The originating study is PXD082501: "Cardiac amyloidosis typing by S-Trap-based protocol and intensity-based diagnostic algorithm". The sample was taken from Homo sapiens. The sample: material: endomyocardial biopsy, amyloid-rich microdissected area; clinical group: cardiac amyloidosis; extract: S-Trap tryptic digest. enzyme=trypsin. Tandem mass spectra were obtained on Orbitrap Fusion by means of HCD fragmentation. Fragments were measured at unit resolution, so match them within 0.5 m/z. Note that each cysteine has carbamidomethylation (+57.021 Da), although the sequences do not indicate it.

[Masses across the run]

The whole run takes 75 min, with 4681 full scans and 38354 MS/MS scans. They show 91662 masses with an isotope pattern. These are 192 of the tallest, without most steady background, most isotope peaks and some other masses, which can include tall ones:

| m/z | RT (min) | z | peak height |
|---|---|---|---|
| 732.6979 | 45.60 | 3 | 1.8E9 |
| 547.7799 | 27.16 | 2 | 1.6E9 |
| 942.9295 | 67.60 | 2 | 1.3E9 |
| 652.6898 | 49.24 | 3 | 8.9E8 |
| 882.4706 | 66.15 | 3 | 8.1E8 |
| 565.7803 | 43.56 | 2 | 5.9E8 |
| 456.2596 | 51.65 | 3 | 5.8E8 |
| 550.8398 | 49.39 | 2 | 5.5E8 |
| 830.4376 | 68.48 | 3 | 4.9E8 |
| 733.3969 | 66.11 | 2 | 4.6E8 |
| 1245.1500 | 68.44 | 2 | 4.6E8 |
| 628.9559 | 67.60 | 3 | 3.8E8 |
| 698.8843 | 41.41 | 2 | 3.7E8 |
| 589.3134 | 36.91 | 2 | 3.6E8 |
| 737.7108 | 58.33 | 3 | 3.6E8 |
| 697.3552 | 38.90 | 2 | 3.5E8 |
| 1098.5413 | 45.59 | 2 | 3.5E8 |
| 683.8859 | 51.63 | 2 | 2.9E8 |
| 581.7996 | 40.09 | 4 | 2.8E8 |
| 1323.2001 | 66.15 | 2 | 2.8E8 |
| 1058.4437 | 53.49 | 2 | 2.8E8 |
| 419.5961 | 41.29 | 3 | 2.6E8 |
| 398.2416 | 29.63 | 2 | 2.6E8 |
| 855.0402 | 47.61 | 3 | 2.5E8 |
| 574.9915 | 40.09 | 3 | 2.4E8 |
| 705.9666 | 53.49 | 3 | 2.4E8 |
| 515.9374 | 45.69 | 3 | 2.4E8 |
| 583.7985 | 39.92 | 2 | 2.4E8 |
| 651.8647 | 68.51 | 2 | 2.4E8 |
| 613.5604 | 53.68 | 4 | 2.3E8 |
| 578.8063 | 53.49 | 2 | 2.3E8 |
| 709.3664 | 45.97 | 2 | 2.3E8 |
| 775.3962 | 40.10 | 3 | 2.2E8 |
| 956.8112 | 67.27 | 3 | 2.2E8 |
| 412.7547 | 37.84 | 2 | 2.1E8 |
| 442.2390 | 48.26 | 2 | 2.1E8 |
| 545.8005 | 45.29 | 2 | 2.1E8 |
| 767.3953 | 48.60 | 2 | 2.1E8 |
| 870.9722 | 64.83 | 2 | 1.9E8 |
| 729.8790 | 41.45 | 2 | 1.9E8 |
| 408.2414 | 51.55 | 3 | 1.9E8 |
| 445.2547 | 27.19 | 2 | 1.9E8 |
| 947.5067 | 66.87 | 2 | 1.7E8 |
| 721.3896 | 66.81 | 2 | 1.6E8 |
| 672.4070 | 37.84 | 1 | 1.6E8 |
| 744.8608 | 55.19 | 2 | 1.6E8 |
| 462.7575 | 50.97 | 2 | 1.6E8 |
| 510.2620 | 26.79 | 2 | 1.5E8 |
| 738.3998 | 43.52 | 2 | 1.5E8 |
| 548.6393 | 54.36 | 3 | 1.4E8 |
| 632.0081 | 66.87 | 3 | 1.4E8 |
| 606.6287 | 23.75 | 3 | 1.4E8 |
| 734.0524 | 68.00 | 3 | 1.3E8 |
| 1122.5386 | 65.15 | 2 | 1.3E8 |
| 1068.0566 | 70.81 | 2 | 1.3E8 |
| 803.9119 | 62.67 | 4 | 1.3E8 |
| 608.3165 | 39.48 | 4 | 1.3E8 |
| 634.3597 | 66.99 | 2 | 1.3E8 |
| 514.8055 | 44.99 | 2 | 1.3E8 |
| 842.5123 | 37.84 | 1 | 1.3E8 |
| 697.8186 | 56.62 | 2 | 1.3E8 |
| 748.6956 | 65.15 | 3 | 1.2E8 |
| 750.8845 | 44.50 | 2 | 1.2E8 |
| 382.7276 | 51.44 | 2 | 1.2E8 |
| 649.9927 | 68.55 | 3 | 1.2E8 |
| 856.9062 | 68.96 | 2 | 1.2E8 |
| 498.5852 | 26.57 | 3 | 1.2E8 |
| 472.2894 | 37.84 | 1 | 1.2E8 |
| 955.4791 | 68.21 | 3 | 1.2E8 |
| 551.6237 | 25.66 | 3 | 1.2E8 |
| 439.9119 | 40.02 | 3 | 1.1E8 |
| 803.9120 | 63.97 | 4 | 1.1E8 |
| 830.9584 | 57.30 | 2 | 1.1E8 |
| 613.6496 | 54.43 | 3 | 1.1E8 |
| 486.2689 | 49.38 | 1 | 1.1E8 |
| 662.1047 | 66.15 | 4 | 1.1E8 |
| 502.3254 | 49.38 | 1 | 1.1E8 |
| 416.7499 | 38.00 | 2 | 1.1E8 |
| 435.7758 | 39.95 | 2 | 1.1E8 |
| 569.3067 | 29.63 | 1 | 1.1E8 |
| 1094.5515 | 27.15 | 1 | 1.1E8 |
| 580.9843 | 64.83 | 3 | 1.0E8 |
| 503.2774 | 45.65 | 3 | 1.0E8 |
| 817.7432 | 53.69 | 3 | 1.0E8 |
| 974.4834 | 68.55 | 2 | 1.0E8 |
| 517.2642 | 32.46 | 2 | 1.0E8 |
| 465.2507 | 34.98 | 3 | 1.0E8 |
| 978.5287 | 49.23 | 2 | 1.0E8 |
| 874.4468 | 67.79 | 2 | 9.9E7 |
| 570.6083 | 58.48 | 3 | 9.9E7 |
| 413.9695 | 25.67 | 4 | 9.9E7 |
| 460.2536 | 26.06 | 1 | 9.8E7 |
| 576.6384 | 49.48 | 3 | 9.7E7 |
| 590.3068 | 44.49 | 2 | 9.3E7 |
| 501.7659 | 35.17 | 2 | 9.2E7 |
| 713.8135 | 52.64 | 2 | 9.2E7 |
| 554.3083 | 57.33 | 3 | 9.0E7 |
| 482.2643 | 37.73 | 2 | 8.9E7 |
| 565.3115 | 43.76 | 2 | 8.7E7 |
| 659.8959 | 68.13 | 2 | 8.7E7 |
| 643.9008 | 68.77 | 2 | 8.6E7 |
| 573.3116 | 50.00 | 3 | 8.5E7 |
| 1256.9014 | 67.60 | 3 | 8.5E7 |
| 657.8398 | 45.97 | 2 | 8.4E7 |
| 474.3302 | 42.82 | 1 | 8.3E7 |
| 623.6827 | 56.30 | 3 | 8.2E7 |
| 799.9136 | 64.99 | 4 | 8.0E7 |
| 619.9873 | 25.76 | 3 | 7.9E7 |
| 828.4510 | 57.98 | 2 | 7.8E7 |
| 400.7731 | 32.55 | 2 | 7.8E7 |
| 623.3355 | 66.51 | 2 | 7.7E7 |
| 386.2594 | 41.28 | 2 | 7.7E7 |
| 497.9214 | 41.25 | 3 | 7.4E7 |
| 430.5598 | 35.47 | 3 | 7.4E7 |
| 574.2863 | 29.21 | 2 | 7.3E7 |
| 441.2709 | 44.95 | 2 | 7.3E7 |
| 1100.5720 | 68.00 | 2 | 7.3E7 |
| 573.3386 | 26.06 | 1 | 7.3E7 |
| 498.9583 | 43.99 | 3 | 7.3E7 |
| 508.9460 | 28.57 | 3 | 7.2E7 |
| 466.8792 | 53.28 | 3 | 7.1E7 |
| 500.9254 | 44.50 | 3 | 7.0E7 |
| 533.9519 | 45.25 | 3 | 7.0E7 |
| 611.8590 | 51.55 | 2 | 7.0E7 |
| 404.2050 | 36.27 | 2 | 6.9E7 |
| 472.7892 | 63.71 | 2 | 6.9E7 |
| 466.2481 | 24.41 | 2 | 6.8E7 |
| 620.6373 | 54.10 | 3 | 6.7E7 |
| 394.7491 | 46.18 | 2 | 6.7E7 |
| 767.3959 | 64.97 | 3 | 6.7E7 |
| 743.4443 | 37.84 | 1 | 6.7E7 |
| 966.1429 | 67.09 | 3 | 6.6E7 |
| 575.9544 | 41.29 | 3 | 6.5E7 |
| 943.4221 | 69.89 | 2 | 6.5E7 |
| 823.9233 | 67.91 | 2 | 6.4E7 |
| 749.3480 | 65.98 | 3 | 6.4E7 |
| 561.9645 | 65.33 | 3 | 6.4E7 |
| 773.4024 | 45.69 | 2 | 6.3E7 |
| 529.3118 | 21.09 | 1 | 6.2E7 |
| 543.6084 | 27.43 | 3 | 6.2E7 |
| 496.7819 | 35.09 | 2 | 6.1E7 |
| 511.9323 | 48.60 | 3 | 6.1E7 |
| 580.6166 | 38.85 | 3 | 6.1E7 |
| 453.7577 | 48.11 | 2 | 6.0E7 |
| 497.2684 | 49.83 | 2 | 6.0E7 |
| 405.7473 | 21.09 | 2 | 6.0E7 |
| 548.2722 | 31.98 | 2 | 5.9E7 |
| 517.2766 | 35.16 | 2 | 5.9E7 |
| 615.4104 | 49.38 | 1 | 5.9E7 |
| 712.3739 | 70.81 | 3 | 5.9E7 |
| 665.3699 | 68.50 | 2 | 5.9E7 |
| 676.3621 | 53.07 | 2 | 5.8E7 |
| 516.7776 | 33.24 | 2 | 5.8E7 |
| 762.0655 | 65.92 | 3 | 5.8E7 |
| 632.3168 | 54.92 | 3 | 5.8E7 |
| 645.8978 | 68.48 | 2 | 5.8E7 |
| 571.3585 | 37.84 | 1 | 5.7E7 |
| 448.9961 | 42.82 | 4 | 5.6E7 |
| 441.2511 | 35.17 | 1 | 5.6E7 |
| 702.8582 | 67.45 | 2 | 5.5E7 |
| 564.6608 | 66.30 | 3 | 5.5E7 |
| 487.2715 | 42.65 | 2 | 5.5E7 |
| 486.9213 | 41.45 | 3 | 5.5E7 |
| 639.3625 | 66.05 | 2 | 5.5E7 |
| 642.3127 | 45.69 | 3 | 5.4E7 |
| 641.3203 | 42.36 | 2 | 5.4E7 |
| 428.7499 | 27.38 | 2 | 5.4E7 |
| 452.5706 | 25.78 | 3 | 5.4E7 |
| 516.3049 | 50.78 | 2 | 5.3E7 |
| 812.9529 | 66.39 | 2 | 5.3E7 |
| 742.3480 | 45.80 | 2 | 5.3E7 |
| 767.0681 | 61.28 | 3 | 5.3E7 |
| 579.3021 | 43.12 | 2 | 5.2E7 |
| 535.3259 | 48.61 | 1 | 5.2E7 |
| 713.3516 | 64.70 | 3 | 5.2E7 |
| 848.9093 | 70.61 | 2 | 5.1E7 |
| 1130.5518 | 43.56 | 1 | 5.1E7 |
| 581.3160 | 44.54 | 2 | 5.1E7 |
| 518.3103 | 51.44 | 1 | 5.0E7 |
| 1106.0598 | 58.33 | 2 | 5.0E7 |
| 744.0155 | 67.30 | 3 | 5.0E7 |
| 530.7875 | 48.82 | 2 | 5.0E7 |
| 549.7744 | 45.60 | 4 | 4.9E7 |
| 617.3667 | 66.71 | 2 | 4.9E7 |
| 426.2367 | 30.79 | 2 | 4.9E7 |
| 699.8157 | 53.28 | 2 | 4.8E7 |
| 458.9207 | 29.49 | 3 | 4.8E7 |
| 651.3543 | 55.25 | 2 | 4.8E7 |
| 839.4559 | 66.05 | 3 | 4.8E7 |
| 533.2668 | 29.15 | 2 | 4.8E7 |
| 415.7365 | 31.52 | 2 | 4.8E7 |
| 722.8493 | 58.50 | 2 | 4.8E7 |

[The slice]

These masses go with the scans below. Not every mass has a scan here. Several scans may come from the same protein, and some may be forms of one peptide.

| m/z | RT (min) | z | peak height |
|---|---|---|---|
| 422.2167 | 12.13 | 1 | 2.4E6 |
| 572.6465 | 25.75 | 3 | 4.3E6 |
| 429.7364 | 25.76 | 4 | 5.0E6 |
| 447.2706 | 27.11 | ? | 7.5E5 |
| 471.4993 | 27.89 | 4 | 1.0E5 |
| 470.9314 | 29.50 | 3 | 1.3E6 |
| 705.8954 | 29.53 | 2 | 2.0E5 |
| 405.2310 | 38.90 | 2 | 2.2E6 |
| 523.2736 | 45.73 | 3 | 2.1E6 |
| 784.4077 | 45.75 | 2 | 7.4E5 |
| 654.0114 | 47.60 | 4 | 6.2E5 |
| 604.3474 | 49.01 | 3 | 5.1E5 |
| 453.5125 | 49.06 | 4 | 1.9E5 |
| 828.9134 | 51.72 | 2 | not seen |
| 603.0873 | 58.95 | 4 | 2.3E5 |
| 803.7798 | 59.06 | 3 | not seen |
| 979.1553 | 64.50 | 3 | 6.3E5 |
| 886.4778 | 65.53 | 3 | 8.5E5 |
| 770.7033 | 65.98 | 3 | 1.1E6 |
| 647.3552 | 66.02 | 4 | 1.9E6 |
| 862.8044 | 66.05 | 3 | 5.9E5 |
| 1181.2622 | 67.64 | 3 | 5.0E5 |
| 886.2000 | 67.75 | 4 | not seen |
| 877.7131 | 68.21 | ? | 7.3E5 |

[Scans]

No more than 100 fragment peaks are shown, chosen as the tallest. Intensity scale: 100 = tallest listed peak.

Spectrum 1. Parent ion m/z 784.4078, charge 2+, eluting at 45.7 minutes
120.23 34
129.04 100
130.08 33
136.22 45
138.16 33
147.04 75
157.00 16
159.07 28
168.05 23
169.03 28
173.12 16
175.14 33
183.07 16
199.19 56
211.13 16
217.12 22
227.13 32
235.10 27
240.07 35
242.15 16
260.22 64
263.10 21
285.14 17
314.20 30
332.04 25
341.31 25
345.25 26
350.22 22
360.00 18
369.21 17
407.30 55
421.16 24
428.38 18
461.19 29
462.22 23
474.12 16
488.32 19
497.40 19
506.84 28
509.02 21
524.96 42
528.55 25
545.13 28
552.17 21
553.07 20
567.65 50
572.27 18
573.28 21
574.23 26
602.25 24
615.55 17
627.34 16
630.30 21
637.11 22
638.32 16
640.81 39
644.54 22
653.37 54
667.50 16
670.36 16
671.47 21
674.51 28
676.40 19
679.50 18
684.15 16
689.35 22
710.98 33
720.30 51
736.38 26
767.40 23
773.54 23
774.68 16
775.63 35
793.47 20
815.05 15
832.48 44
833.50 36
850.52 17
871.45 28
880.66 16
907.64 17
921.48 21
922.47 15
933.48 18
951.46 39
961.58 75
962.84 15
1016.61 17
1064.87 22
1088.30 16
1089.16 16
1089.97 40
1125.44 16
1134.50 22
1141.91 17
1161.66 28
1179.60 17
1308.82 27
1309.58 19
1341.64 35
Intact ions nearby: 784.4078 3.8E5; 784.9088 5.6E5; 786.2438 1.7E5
Putative IDs:
  FDSEKEGTGPIFIK (99%)
Source protein: Titin (TTN, Q8WZ42)
Peaks accounted for:
- 147.04: y1
- 260.22: y2
- 407.30: y3
- 674.51: y6
- 832.48: y8
- 961.58: y9
- 653.37: y12^2
- 710.98: y13^2
- 263.10: b2
- 350.22: b3
- 736.38: b6
- 793.47: b7
- 951.46: b9
- 524.96: b10^2
- 1161.66: b11
- 129.04: y1-H2O
- 461.19: b4-H2O
- 933.48: b9-H2O
- 235.10: a2

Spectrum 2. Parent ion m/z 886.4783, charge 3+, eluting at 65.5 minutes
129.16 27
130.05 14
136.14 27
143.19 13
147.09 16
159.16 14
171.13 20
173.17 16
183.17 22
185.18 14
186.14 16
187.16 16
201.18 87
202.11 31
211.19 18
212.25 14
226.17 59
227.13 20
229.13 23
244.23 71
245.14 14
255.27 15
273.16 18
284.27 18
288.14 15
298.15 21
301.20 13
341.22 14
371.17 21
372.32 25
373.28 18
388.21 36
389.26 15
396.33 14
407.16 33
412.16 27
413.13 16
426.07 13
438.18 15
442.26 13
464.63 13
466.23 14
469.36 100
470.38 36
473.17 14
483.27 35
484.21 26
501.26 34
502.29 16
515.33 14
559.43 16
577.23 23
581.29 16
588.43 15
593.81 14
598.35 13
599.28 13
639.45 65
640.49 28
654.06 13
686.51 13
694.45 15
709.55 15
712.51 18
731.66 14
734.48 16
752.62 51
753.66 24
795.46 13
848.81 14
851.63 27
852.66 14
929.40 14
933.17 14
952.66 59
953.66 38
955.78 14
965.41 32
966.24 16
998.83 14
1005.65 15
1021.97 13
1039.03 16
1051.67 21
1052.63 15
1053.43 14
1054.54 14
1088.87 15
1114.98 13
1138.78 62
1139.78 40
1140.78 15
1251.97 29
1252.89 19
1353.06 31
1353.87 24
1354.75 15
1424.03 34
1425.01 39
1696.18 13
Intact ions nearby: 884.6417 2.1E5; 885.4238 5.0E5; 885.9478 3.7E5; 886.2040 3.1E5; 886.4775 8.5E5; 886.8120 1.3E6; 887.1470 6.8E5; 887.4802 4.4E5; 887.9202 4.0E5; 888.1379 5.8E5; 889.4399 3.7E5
Putative IDs:
  EVSNADISM[Oxidation]GDVATLSVTVIGIPKPK (99%)
Source protein: Titin (TTN, Q8WZ42)
Peaks accounted for:
- 147.09: y1
- 244.23: y2
- 372.32: y3
- 469.36: y4
- 639.45: y6
- 752.62: y7
- 851.63: y8
- 952.66: y9
- 1051.67: y10
- 1138.78: y11
- 1251.97: y12
- 1353.06: y13
- 1424.03: y14
- 712.51: y14^2
- 965.41: y19^2
- 1021.97: y20^2
- 1114.98: y22^2
- 229.13: b2
- 501.26: b5
- 129.16: y1-H2O
- 226.17: y2-H2O
- 211.19: b2-H2O
- 298.15: b3-H2O
- 483.27: b5-H2O
- 598.35: b6-H2O
- 599.28: b6-NH3
- 201.18: a2
- 288.14: a3
- 470.38: y4 13C
- 640.49: y6 13C
- 753.66: y7 13C
- 852.66: y8 13C
- 1052.63: y10 13C
- 1139.78: y11 13C
- 1252.89: y12 13C
- 1353.87: y13 13C

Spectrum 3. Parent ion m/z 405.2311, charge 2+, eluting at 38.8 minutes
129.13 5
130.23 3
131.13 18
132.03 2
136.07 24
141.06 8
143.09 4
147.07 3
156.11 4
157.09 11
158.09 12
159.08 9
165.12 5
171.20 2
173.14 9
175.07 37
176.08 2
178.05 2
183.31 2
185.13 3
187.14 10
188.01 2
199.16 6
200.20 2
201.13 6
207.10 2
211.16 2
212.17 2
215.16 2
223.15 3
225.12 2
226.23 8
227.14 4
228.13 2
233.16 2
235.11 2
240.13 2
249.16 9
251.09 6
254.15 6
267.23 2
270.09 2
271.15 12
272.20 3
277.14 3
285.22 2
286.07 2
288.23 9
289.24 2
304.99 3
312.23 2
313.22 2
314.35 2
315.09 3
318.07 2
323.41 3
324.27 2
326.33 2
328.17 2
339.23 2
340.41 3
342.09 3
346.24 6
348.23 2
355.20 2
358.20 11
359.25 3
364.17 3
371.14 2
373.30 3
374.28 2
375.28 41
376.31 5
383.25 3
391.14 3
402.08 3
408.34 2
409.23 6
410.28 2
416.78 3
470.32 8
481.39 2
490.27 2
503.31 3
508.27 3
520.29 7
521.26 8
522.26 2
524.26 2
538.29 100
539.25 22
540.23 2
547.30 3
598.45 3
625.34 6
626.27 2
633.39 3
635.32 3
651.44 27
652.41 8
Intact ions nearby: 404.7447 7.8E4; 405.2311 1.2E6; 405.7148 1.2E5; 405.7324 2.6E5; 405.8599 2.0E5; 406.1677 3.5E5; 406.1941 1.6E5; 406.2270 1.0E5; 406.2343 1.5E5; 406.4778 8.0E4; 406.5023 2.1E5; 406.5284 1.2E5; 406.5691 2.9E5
Putative IDs:
  GTIYSLR (99%)
Source protein: Titin (TTN, Q8WZ42)
Peaks accounted for:
- 175.07: y1
- 288.23: y2
- 375.28: y3
- 538.29: y4
- 651.44: y5
- 159.08: b2
- 635.32: b6
- 157.09: y1-H2O
- 158.09: y1-NH3
- 271.15: y2-NH3
- 358.20: y3-NH3
- 520.29: y4-H2O
- 521.26: y4-NH3
- 633.39: y5-H2O
- 141.06: b2-H2O
- 254.15: b3-H2O
- 131.13: a2
- 136.07: Imm-Y
- 359.25: y3-NH3 13C
- 376.31: y3 13C
- 539.25: y4 13C
- 652.41: y5 13C

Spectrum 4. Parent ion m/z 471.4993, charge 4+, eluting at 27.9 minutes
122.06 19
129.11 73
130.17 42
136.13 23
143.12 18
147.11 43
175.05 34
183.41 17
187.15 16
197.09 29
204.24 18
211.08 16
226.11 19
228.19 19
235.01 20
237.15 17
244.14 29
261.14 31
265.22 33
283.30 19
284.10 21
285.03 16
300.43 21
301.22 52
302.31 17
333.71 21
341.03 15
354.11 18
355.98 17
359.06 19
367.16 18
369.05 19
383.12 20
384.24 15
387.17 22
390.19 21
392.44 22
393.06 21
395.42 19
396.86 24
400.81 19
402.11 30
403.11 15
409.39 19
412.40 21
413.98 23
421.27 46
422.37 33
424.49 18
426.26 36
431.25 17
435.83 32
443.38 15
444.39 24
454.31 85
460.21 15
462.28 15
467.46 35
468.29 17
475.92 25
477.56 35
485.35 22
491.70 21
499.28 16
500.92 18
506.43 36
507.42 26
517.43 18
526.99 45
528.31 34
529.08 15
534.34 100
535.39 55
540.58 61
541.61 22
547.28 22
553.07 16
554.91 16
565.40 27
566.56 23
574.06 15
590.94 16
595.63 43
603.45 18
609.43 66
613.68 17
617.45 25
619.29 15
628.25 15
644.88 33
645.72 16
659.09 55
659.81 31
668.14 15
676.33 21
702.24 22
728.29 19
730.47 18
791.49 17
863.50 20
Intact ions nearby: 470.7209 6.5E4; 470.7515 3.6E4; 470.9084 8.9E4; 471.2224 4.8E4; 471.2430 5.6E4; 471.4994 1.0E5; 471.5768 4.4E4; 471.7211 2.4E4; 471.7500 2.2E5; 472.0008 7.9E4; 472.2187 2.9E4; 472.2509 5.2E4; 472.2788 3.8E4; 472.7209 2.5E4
Putative IDs:
  RAPEPRPEFHVHEPGK (99%)
Source protein: Titin (TTN, Q8WZ42)
Peaks accounted for:
- 147.11: y1
- 204.24: y2
- 301.22: y3
- 475.92: y8^2
- 540.58: y9^2
- 477.56: y12^3
- 228.19: b2
- 454.31: b4
- 609.43: b10^2
- 659.09: b11^2
- 129.11: a1 or y1-H2O

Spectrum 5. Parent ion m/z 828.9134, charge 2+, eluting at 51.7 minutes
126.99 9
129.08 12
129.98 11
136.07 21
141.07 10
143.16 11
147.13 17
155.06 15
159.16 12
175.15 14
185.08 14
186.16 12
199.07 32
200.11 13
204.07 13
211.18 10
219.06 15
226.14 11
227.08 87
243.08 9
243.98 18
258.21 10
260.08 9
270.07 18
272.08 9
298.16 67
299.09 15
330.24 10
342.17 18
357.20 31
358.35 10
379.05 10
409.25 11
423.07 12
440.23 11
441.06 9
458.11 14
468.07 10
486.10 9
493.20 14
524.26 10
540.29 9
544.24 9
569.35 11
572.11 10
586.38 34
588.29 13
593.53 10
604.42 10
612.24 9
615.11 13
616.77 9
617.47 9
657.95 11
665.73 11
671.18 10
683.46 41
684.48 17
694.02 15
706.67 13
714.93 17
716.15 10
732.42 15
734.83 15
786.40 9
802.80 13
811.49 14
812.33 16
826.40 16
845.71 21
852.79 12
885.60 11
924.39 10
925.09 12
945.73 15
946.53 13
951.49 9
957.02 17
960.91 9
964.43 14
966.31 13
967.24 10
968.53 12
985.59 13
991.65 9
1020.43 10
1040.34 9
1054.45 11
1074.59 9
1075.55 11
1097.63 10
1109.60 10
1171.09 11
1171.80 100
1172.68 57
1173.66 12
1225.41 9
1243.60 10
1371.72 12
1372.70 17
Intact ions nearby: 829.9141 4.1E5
Putative IDs:
  STPEAPEDFPQTPLK (99%)
Source protein: Titin (TTN, Q8WZ42)
Peaks accounted for:
- 147.13: y1
- 260.08: y2
- 357.20: y3
- 586.38: y5
- 683.46: y6
- 945.73: y8
- 1074.59: y9
- 1171.80: y10
- 1371.72: y12
- 486.10: b5
- 129.08: y1-H2O
- 569.35: y5-NH3
- 258.21: a3
- 458.11: y4 or a5
- 358.35: y3 13C
- 684.48: y6 13C
- 1172.68: y10 13C

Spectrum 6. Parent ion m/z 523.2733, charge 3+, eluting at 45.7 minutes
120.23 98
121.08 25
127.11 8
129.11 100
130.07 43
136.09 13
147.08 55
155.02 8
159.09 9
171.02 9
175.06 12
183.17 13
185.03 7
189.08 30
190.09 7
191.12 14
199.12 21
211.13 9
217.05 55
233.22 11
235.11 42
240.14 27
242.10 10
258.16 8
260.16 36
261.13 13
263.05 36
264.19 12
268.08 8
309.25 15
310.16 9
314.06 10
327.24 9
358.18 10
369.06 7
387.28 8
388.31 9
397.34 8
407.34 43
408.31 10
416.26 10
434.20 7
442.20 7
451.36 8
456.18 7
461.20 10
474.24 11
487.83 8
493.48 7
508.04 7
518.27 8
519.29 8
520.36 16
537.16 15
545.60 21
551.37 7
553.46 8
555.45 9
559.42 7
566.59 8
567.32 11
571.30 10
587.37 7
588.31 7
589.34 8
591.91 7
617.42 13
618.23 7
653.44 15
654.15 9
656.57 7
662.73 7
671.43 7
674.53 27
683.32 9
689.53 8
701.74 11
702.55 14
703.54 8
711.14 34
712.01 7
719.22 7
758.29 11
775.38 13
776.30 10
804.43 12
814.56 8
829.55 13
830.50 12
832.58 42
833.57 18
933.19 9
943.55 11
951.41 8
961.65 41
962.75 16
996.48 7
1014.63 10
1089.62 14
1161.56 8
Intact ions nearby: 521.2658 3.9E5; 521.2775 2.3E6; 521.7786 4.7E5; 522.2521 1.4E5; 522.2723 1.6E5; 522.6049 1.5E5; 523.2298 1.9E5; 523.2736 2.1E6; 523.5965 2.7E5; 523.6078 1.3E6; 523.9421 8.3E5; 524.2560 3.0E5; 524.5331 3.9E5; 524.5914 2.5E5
The same neutral mass as scan 1, at another charge and at about the same time. The peaks in common include scan 1's y1, y2, y3, y6, y8, y9, y12^2 and y13^2.
Putative IDs:
  FDSEKEGTGPIFIK (99%)
Source protein: Titin (TTN, Q8WZ42)
Peaks accounted for:
- 147.08: y1
- 260.16: y2
- 407.34: y3
- 520.36: y4
- 617.42: y5
- 309.25: y5^2
- 674.53: y6
- 832.58: y8
- 961.65: y9
- 1089.62: y10
- 545.60: y10^2
- 653.44: y12^2
- 711.14: y13^2
- 263.05: b2
- 397.34: b7^2
- 951.41: b9
- 1161.56: b11
- 129.11: y1-H2O
- 461.20: b4-H2O
- 589.34: b5-H2O
- 235.11: a2
- 388.31: y7^2 or b7-H2O^2
- 775.38: y7 or b7-H2O
- 120.23: Imm-F
- 408.31: y3 13C
- 833.57: y8 13C
- 962.75: y9 13C

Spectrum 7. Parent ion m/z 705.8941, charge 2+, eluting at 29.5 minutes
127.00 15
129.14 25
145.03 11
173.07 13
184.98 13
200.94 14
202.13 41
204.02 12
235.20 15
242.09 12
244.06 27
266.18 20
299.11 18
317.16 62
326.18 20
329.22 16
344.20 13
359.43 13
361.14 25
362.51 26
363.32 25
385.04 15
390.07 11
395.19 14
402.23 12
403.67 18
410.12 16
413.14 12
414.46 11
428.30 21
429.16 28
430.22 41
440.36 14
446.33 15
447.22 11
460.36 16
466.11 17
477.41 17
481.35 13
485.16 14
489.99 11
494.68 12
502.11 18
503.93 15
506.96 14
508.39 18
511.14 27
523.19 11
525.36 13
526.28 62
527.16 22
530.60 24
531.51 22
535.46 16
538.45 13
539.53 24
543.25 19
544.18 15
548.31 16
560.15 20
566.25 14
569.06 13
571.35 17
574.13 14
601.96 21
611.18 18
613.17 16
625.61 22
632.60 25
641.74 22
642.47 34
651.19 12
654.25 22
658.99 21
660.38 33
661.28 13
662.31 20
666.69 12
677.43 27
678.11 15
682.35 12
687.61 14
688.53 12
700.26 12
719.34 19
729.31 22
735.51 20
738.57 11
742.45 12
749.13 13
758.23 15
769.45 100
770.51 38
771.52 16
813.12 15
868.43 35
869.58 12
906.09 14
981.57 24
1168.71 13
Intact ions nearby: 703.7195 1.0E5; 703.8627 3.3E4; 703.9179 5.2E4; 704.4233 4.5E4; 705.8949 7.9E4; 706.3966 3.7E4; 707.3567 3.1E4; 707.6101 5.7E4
Putative IDs:
  NSDIIVPHKYPK (99%)
Source protein: Titin (TTN, Q8WZ42)
Peaks accounted for:
- 244.06: y2
- 535.46: y4
- 769.45: y6
- 868.43: y7
- 981.57: y8
- 202.13: b2
- 317.16: b3
- 430.22: b4
- 543.25: b5
- 642.47: b6
- 129.14: y1-H2O
- 299.11: b3-H2O
- 413.14: b4-NH3
- 525.36: b5-H2O
- 526.28: b5-NH3
- 402.23: a4
- 527.16: b5-NH3 13C
- 770.51: y6 13C
- 869.58: y7 13C

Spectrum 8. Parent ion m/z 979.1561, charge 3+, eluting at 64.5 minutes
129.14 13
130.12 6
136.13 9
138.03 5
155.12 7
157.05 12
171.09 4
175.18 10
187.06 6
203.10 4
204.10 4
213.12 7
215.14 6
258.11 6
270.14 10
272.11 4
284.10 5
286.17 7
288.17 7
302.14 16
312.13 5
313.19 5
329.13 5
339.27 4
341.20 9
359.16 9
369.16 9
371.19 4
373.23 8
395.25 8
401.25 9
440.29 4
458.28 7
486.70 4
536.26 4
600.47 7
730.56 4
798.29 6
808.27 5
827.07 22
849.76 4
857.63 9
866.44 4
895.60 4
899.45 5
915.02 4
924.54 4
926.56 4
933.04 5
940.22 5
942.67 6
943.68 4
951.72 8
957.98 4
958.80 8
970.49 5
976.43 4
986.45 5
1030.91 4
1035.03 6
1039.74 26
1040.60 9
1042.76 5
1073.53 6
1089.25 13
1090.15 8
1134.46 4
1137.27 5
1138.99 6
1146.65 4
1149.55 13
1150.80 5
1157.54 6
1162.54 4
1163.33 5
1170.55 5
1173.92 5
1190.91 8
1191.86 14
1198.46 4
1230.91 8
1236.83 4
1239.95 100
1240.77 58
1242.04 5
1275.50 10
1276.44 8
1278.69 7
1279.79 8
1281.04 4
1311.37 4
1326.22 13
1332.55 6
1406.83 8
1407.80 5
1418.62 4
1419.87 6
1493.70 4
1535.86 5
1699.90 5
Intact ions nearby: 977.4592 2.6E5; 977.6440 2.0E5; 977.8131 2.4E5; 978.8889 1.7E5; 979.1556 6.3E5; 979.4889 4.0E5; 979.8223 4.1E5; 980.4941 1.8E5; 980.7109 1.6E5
Putative IDs:
  VGETAPGFVYSEYEKEYEKEQALIR (99%)
Source protein: Titin (TTN, Q8WZ42)
Peaks accounted for:
- 175.18: y1
- 288.17: y2
- 401.25: y3
- 600.47: y5
- 857.63: y7
- 986.45: y8
- 1149.55: y9
- 1278.69: y10
- 1406.83: y11
- 1535.86: y12
- 957.98: y15^2
- 1089.25: y17^2
- 1162.54: y18^2
- 1190.91: y19^2
- 1239.95: y20^2
- 827.07: y20^3
- 1275.50: y21^2
- 1418.62: y24^2
- 157.05: b2
- 286.17: b3
- 458.28: b5
- 270.14: y2-H2O
- 369.16: b4-H2O
- 129.14: a2
- 258.11: a3
- 359.16: a4
- 1039.74: y16^2 or b18^2
- 1230.91: y20-H2O^2 or y20-NH3^2
- 136.13: Imm-Y
- 1407.80: y11 13C

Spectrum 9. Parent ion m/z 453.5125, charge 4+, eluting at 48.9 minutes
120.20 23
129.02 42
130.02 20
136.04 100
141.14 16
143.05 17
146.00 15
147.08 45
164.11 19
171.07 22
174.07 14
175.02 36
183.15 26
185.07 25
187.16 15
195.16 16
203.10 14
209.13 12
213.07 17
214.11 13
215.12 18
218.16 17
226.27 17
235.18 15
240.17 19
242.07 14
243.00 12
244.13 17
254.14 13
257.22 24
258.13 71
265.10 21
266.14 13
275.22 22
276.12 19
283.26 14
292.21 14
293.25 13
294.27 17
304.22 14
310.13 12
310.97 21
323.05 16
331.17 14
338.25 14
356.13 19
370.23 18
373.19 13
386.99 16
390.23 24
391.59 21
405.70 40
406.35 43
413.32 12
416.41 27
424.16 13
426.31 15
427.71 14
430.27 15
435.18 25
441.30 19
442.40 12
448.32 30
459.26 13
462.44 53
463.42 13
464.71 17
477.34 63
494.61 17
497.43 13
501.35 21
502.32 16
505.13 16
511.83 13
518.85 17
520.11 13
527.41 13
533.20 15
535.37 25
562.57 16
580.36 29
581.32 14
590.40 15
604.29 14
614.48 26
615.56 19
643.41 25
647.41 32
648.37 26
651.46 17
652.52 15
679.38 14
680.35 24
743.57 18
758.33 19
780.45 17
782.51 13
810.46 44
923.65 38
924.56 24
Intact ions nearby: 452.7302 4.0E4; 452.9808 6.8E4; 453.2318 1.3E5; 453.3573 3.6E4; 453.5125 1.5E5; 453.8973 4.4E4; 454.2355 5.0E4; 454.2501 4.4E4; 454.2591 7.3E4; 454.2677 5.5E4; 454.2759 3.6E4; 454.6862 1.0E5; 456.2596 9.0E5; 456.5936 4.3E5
Putative IDs:
  M[Oxidation]KPRPIAILQGLSDQK (98%)
Source protein: Titin (TTN, Q8WZ42)
Peaks accounted for:
- 147.08: y1
- 275.22: y2
- 390.23: y3
- 477.34: y4
- 590.40: y5
- 647.41: y6
- 373.19: b3
- 810.46: b7
- 405.70: b7^2
- 923.65: b8
- 462.44: b8^2
- 518.85: b9^2
- 129.02: y1-H2O
- 258.13: b2-H2O or y2-NH3
- 501.35: y9^2 or a4
- 924.56: b8 13C

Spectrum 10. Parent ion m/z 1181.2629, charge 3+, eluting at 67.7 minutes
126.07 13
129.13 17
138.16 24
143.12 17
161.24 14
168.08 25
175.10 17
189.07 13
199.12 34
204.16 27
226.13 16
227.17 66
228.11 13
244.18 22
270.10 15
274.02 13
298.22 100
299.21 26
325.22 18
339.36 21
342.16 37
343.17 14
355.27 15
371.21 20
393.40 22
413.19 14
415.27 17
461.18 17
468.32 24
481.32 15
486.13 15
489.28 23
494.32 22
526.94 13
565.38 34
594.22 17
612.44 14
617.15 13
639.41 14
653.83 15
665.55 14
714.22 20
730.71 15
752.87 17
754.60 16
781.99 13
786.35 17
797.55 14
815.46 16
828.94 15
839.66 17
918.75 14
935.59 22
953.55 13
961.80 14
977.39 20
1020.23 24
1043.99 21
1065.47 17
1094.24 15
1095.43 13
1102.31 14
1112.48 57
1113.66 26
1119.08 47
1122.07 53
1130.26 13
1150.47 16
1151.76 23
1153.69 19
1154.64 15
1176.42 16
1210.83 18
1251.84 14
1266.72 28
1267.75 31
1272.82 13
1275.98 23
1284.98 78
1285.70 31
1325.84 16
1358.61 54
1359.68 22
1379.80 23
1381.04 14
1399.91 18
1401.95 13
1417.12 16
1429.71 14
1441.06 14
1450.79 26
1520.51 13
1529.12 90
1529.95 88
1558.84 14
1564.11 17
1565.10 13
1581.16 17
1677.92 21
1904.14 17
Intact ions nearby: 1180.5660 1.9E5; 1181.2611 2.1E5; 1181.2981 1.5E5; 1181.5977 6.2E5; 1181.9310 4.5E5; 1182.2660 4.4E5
Putative IDs:
  STPEAPEDFPQTPLKGPAVEALDSEQEIATFVK (99%)
Source protein: Titin (TTN, Q8WZ42)
Peaks accounted for:
- 393.40: y3
- 494.32: y4
- 565.38: y5
- 935.59: y8
- 1151.76: y10
- 1266.72: y11
- 1379.80: y12
- 1450.79: y13
- 1904.14: y18
- 1122.07: y21^2
- 1284.98: y24^2
- 1358.61: y25^2
- 1529.12: y28^2
- 189.07: b2
- 415.27: b4
- 486.13: b5
- 129.13: y1-H2O
- 839.66: b16-H2O^2
- 161.24: a2
- 468.32: b5-H2O or y8^2

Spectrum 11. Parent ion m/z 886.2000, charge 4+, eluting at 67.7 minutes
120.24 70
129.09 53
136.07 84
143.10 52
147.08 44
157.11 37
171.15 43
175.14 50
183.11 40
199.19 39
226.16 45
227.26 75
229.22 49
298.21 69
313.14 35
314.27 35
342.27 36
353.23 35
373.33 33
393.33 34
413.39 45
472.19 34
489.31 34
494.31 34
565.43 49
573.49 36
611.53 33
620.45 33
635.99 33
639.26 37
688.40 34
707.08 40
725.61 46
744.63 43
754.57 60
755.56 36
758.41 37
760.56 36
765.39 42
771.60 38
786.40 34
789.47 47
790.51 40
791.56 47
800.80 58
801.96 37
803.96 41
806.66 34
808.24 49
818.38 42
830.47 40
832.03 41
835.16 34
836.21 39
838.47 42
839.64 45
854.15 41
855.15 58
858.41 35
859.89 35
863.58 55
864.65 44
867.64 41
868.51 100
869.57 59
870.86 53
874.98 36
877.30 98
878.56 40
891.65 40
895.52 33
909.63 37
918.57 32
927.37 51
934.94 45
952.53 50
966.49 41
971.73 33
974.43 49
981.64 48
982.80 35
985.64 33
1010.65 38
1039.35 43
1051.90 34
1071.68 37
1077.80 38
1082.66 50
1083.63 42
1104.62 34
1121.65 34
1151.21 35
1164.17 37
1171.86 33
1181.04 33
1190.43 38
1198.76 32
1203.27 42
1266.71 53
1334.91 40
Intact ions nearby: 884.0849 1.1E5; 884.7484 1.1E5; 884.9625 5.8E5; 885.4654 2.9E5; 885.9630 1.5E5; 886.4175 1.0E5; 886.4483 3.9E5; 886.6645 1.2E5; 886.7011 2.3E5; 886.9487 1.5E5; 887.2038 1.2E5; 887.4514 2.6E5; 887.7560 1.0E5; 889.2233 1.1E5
The same neutral mass as scan 10, in a different charge state and at about the same time. The peaks in common include scan 10's y3, y4, y5, y11 and y21^2.
Putative IDs:
  STPEAPEDFPQTPLKGPAVEALDSEQEIATFVK (90%)
Source protein: Titin (TTN, Q8WZ42)
Peaks accounted for:
- 147.08: y1
- 393.33: y3
- 494.31: y4
- 565.43: y5
- 1266.71: y11
- 952.53: y18^2
- 1121.65: y21^2
- 974.43: b9
- 120.24: Imm-F

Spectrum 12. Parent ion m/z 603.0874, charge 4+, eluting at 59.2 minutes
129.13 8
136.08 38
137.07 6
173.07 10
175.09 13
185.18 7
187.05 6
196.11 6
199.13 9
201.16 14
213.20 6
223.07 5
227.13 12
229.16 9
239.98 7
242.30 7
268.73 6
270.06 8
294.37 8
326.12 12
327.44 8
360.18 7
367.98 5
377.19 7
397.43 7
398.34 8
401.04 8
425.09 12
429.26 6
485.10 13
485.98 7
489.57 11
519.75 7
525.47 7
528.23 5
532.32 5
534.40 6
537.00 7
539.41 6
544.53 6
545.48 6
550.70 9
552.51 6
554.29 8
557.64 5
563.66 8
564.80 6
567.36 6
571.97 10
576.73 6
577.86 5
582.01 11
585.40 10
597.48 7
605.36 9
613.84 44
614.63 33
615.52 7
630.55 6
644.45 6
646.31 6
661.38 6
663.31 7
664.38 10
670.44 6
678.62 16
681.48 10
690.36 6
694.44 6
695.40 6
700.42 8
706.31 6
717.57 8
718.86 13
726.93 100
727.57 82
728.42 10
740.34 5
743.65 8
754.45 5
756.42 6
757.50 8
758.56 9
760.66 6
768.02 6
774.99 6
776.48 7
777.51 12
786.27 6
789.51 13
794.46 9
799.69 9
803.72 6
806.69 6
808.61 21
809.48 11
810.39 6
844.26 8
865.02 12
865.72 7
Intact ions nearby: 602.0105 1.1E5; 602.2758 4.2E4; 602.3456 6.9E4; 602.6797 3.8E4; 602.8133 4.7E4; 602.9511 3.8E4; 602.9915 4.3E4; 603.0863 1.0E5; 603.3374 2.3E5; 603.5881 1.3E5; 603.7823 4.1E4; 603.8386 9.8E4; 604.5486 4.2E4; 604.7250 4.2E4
Putative IDs:
  QKPDIVLYPEPVRVLEGETAR (99%)
Source protein: Titin (TTN, Q8WZ42)
Peaks accounted for:
- 175.09: y1
- 613.84: y11^2
- 678.62: y12^2
- 726.93: y13^2
- 485.10: y13^3
- 808.61: y14^2
- 865.02: y15^2
- 794.46: b7
- 664.38: b6-NH3
- 777.51: b7-NH3
- 326.12: a3
- 554.29: a5
- 229.16: a2 or y2-NH3
- 681.48: b6 or b12-H2O^2
- 136.08: Imm-Y

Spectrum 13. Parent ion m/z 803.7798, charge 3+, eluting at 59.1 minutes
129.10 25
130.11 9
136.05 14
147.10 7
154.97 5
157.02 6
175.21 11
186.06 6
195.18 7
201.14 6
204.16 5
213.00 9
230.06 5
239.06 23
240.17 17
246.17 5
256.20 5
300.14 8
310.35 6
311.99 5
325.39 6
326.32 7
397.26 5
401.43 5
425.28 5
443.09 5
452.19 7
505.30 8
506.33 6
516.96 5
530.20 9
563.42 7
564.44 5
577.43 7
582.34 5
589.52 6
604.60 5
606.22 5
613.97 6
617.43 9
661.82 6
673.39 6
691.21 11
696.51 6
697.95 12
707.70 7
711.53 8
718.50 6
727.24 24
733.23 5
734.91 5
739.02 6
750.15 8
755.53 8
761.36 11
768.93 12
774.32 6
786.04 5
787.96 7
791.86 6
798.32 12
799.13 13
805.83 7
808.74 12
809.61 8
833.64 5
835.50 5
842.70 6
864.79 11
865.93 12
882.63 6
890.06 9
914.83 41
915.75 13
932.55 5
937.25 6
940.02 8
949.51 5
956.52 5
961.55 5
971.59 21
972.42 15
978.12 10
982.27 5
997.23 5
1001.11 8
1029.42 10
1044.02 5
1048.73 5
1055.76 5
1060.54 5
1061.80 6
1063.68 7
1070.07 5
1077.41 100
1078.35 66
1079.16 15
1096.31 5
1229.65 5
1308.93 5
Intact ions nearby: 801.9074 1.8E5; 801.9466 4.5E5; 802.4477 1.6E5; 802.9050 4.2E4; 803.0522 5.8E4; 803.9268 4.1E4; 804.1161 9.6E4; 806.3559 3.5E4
The same neutral mass as scan 12, at another charge and at about the same time. Shared peaks include scan 12's y1, y11^2, y13^2, y14^2 and y15^2.
Putative IDs:
  QKPDIVLYPEPVRVLEGETAR (95%)
Source protein: Titin (TTN, Q8WZ42)
Peaks accounted for:
- 175.21: y1
- 246.17: y2
- 613.97: y11^2
- 727.24: y13^2
- 808.74: y14^2
- 864.79: y15^2
- 914.83: y16^2
- 1077.41: y19^2
- 761.36: y20^3
- 129.10: b2^2
- 582.34: b5
- 768.93: b13^2
- 452.19: b4-NH3
- 239.06: b2-H2O or y4^2
- 136.05: Imm-Y

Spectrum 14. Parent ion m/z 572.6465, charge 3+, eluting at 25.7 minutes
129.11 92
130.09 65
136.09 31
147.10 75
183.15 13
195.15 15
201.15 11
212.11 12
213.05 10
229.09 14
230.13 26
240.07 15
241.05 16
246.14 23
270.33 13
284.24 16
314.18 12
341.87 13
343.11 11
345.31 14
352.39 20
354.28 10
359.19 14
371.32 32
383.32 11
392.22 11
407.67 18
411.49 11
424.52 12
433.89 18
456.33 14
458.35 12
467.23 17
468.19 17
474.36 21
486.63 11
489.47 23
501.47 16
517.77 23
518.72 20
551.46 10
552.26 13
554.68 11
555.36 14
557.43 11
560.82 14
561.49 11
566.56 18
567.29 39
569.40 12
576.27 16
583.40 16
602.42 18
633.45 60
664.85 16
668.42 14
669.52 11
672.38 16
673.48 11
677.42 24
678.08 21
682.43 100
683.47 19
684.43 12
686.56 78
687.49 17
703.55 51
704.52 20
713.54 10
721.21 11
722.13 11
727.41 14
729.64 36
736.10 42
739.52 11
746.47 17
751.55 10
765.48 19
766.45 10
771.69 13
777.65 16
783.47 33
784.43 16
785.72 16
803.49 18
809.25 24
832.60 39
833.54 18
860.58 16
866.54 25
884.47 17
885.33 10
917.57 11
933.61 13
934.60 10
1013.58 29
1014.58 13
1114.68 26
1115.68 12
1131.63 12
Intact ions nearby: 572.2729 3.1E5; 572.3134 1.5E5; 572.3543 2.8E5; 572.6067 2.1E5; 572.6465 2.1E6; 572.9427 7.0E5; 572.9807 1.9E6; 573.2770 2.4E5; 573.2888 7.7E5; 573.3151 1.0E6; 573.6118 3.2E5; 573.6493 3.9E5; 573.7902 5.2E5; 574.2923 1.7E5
Putative IDs:
  VDRPVDTTETKEVVK (99%)
Source protein: Titin (TTN, Q8WZ42)
Peaks accounted for:
- 147.10: y1
- 345.31: y3
- 474.36: y4
- 602.42: y5
- 703.55: y6
- 832.60: y7
- 933.61: y8
- 517.77: y9^2
- 751.55: y13^2
- 809.25: y14^2
- 371.32: b3
- 284.24: b5^2
- 682.43: b6
- 341.87: b6^2
- 783.47: b7
- 392.22: b7^2
- 884.47: b8
- 1013.58: b9
- 1114.68: b10
- 686.56: b12^2
- 736.10: b13^2
- 785.72: b14^2
- 129.11: y1-H2O
- 456.33: y4-H2O
- 354.28: b3-NH3
- 765.48: b7-H2O
- 866.54: b8-H2O
- 683.47: b6 13C
- 704.52: y6 13C
- 766.45: b7-H2O 13C
- 784.43: b7 13C
- 833.54: y7 13C
- 885.33: b8 13C
- 934.60: y8 13C
- 1014.58: b9 13C
- 1115.68: b10 13C

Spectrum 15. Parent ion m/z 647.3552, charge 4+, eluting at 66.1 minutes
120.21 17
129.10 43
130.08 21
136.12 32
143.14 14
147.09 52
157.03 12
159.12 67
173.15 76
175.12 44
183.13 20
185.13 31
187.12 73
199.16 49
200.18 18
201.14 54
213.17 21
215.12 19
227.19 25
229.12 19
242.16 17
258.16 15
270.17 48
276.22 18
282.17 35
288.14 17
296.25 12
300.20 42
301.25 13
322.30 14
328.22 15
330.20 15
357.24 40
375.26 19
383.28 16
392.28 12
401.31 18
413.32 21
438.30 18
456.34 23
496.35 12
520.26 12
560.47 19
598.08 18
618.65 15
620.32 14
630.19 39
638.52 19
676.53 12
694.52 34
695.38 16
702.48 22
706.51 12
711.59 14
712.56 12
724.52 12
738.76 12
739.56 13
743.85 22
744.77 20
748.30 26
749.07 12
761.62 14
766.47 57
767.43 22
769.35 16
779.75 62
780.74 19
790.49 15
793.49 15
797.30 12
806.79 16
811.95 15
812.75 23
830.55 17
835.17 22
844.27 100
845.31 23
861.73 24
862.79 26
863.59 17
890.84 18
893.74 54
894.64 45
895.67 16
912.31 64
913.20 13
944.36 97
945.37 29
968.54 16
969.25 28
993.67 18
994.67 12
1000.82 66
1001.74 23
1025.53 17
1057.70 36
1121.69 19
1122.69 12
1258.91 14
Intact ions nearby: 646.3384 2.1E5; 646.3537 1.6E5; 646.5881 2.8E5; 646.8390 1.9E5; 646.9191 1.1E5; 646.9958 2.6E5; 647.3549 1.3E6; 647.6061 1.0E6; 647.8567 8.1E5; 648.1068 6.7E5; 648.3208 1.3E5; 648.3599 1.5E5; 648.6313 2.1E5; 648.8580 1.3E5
Putative IDs:
  SSISVILTVEAVEHQVKPM[Oxidation]FVEK (99%)
Source protein: Titin (TTN, Q8WZ42)
Peaks accounted for:
- 276.22: y2
- 766.47: y6
- 993.67: y8
- 1121.69: y9
- 1258.91: y10
- 694.52: y11^2
- 743.85: y12^2
- 779.75: y13^2
- 844.27: y14^2
- 893.74: y15^2
- 944.36: y16^2
- 1000.82: y17^2
- 175.12: b2
- 288.14: b3
- 129.10: y1-H2O
- 258.16: y2-H2O
- 157.03: b2-H2O
- 270.17: b3-H2O
- 456.34: b5-H2O
- 147.09: y1 or a2
- 357.24: b4-H2O or y3-H2O
- 375.26: y3 or b4
- 120.21: Imm-F
- 767.43: y6 13C
- 994.67: y8 13C
- 1122.69: y9 13C

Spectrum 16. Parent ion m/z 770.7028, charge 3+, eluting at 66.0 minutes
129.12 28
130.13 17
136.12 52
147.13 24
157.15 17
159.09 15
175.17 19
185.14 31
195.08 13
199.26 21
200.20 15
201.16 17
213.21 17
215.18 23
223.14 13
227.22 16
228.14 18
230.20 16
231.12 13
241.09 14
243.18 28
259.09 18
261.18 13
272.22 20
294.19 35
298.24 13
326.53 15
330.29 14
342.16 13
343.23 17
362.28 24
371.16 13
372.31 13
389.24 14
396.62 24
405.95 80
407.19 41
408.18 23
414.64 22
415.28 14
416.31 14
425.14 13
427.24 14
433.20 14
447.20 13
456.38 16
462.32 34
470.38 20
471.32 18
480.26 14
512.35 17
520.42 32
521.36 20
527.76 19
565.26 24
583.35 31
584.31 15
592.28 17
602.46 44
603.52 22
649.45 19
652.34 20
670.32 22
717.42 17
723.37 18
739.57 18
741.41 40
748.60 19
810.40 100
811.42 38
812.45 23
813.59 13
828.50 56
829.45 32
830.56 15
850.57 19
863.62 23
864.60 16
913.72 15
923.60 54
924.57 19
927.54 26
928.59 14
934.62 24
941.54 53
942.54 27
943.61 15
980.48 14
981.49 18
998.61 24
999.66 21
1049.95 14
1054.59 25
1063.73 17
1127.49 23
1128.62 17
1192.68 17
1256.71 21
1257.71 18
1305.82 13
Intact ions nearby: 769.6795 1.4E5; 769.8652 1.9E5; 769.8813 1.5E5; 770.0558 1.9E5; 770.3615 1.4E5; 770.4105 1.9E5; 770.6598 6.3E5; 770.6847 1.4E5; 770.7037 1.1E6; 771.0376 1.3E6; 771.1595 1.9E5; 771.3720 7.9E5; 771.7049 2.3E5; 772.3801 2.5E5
Putative IDs:
  HGETSASASLLEEADYELLM[Oxidation]K (99%)
Source protein: Titin (TTN, Q8WZ42)
Peaks accounted for:
- 147.13: y1
- 294.19: y2
- 520.42: y4
- 649.45: y5
- 927.54: y7
- 998.61: y8
- 1127.49: y9
- 1256.71: y10
- 195.08: b2
- 213.21: b4^2
- 512.35: b5
- 583.35: b6
- 670.32: b7
- 741.41: b8
- 828.50: b9
- 941.54: b10
- 1054.59: b11
- 527.76: b11^2
- 592.28: b12^2
- 652.34: b7-H2O
- 723.37: b8-H2O
- 810.40: b9-H2O
- 462.32: b10-H2O^2
- 136.12: Imm-Y
- 584.31: b6 13C
- 811.42: b9-H2O 13C
- 829.45: b9 13C
- 928.59: y7 13C
- 942.54: b10 13C
- 1128.62: y9 13C
- 1257.71: y10 13C

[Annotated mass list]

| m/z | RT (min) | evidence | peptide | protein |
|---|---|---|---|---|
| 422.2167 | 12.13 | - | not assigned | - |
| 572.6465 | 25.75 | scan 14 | VDRPVDTTETKEVVK | TTN |
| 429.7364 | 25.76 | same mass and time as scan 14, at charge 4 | VDRPVDTTETKEVVK | TTN |
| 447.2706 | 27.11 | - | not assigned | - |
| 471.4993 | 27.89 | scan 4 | RAPEPRPEFHVHEPGK | TTN |
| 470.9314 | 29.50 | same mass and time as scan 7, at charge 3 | NSDIIVPHKYPK | TTN |
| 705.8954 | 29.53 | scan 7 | NSDIIVPHKYPK | TTN |
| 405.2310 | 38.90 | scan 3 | GTIYSLR | TTN |
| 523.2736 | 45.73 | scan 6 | FDSEKEGTGPIFIK | TTN |
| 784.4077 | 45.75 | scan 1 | FDSEKEGTGPIFIK | TTN |
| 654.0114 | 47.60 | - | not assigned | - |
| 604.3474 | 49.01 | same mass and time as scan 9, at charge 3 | M[Oxidation]KPRPIAILQGLSDQK | TTN |
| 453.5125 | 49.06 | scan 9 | M[Oxidation]KPRPIAILQGLSDQK | TTN |
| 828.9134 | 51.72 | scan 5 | STPEAPEDFPQTPLK | TTN |
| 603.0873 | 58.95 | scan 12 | QKPDIVLYPEPVRVLEGETAR | TTN |
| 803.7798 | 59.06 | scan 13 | QKPDIVLYPEPVRVLEGETAR | TTN |
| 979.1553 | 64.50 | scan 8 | VGETAPGFVYSEYEKEYEKEQALIR | TTN |
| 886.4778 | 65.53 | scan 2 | EVSNADISM[Oxidation]GDVATLSVTVIGIPKPK | TTN |
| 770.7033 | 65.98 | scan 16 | HGETSASASLLEEADYELLM[Oxidation]K | TTN |
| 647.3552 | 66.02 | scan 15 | SSISVILTVEAVEHQVKPM[Oxidation]FVEK | TTN |
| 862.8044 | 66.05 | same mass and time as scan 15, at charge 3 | SSISVILTVEAVEHQVKPM[Oxidation]FVEK | TTN |
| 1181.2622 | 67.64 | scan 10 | STPEAPEDFPQTPLKGPAVEALDSEQEIATFVK | TTN |
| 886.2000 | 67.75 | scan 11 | STPEAPEDFPQTPLKGPAVEALDSEQEIATFVK | TTN |
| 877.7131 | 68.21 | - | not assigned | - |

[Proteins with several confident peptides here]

- Scans 1, 2, 3, 4, 5, 6, 7, 8, 9, 10, 11, 12, 13, 14, 15 and 16: 13 peptides of Titin (TTN, Q8WZ42). These scans cover residues 1162-1182, 1202-1226, 1539-1561, 1592-1603, 1839-1859, 1941-1956, 1964-1978, 2351-2366, 2759-2765, 3494-3533 and 3727-3759 of its 34350 residues.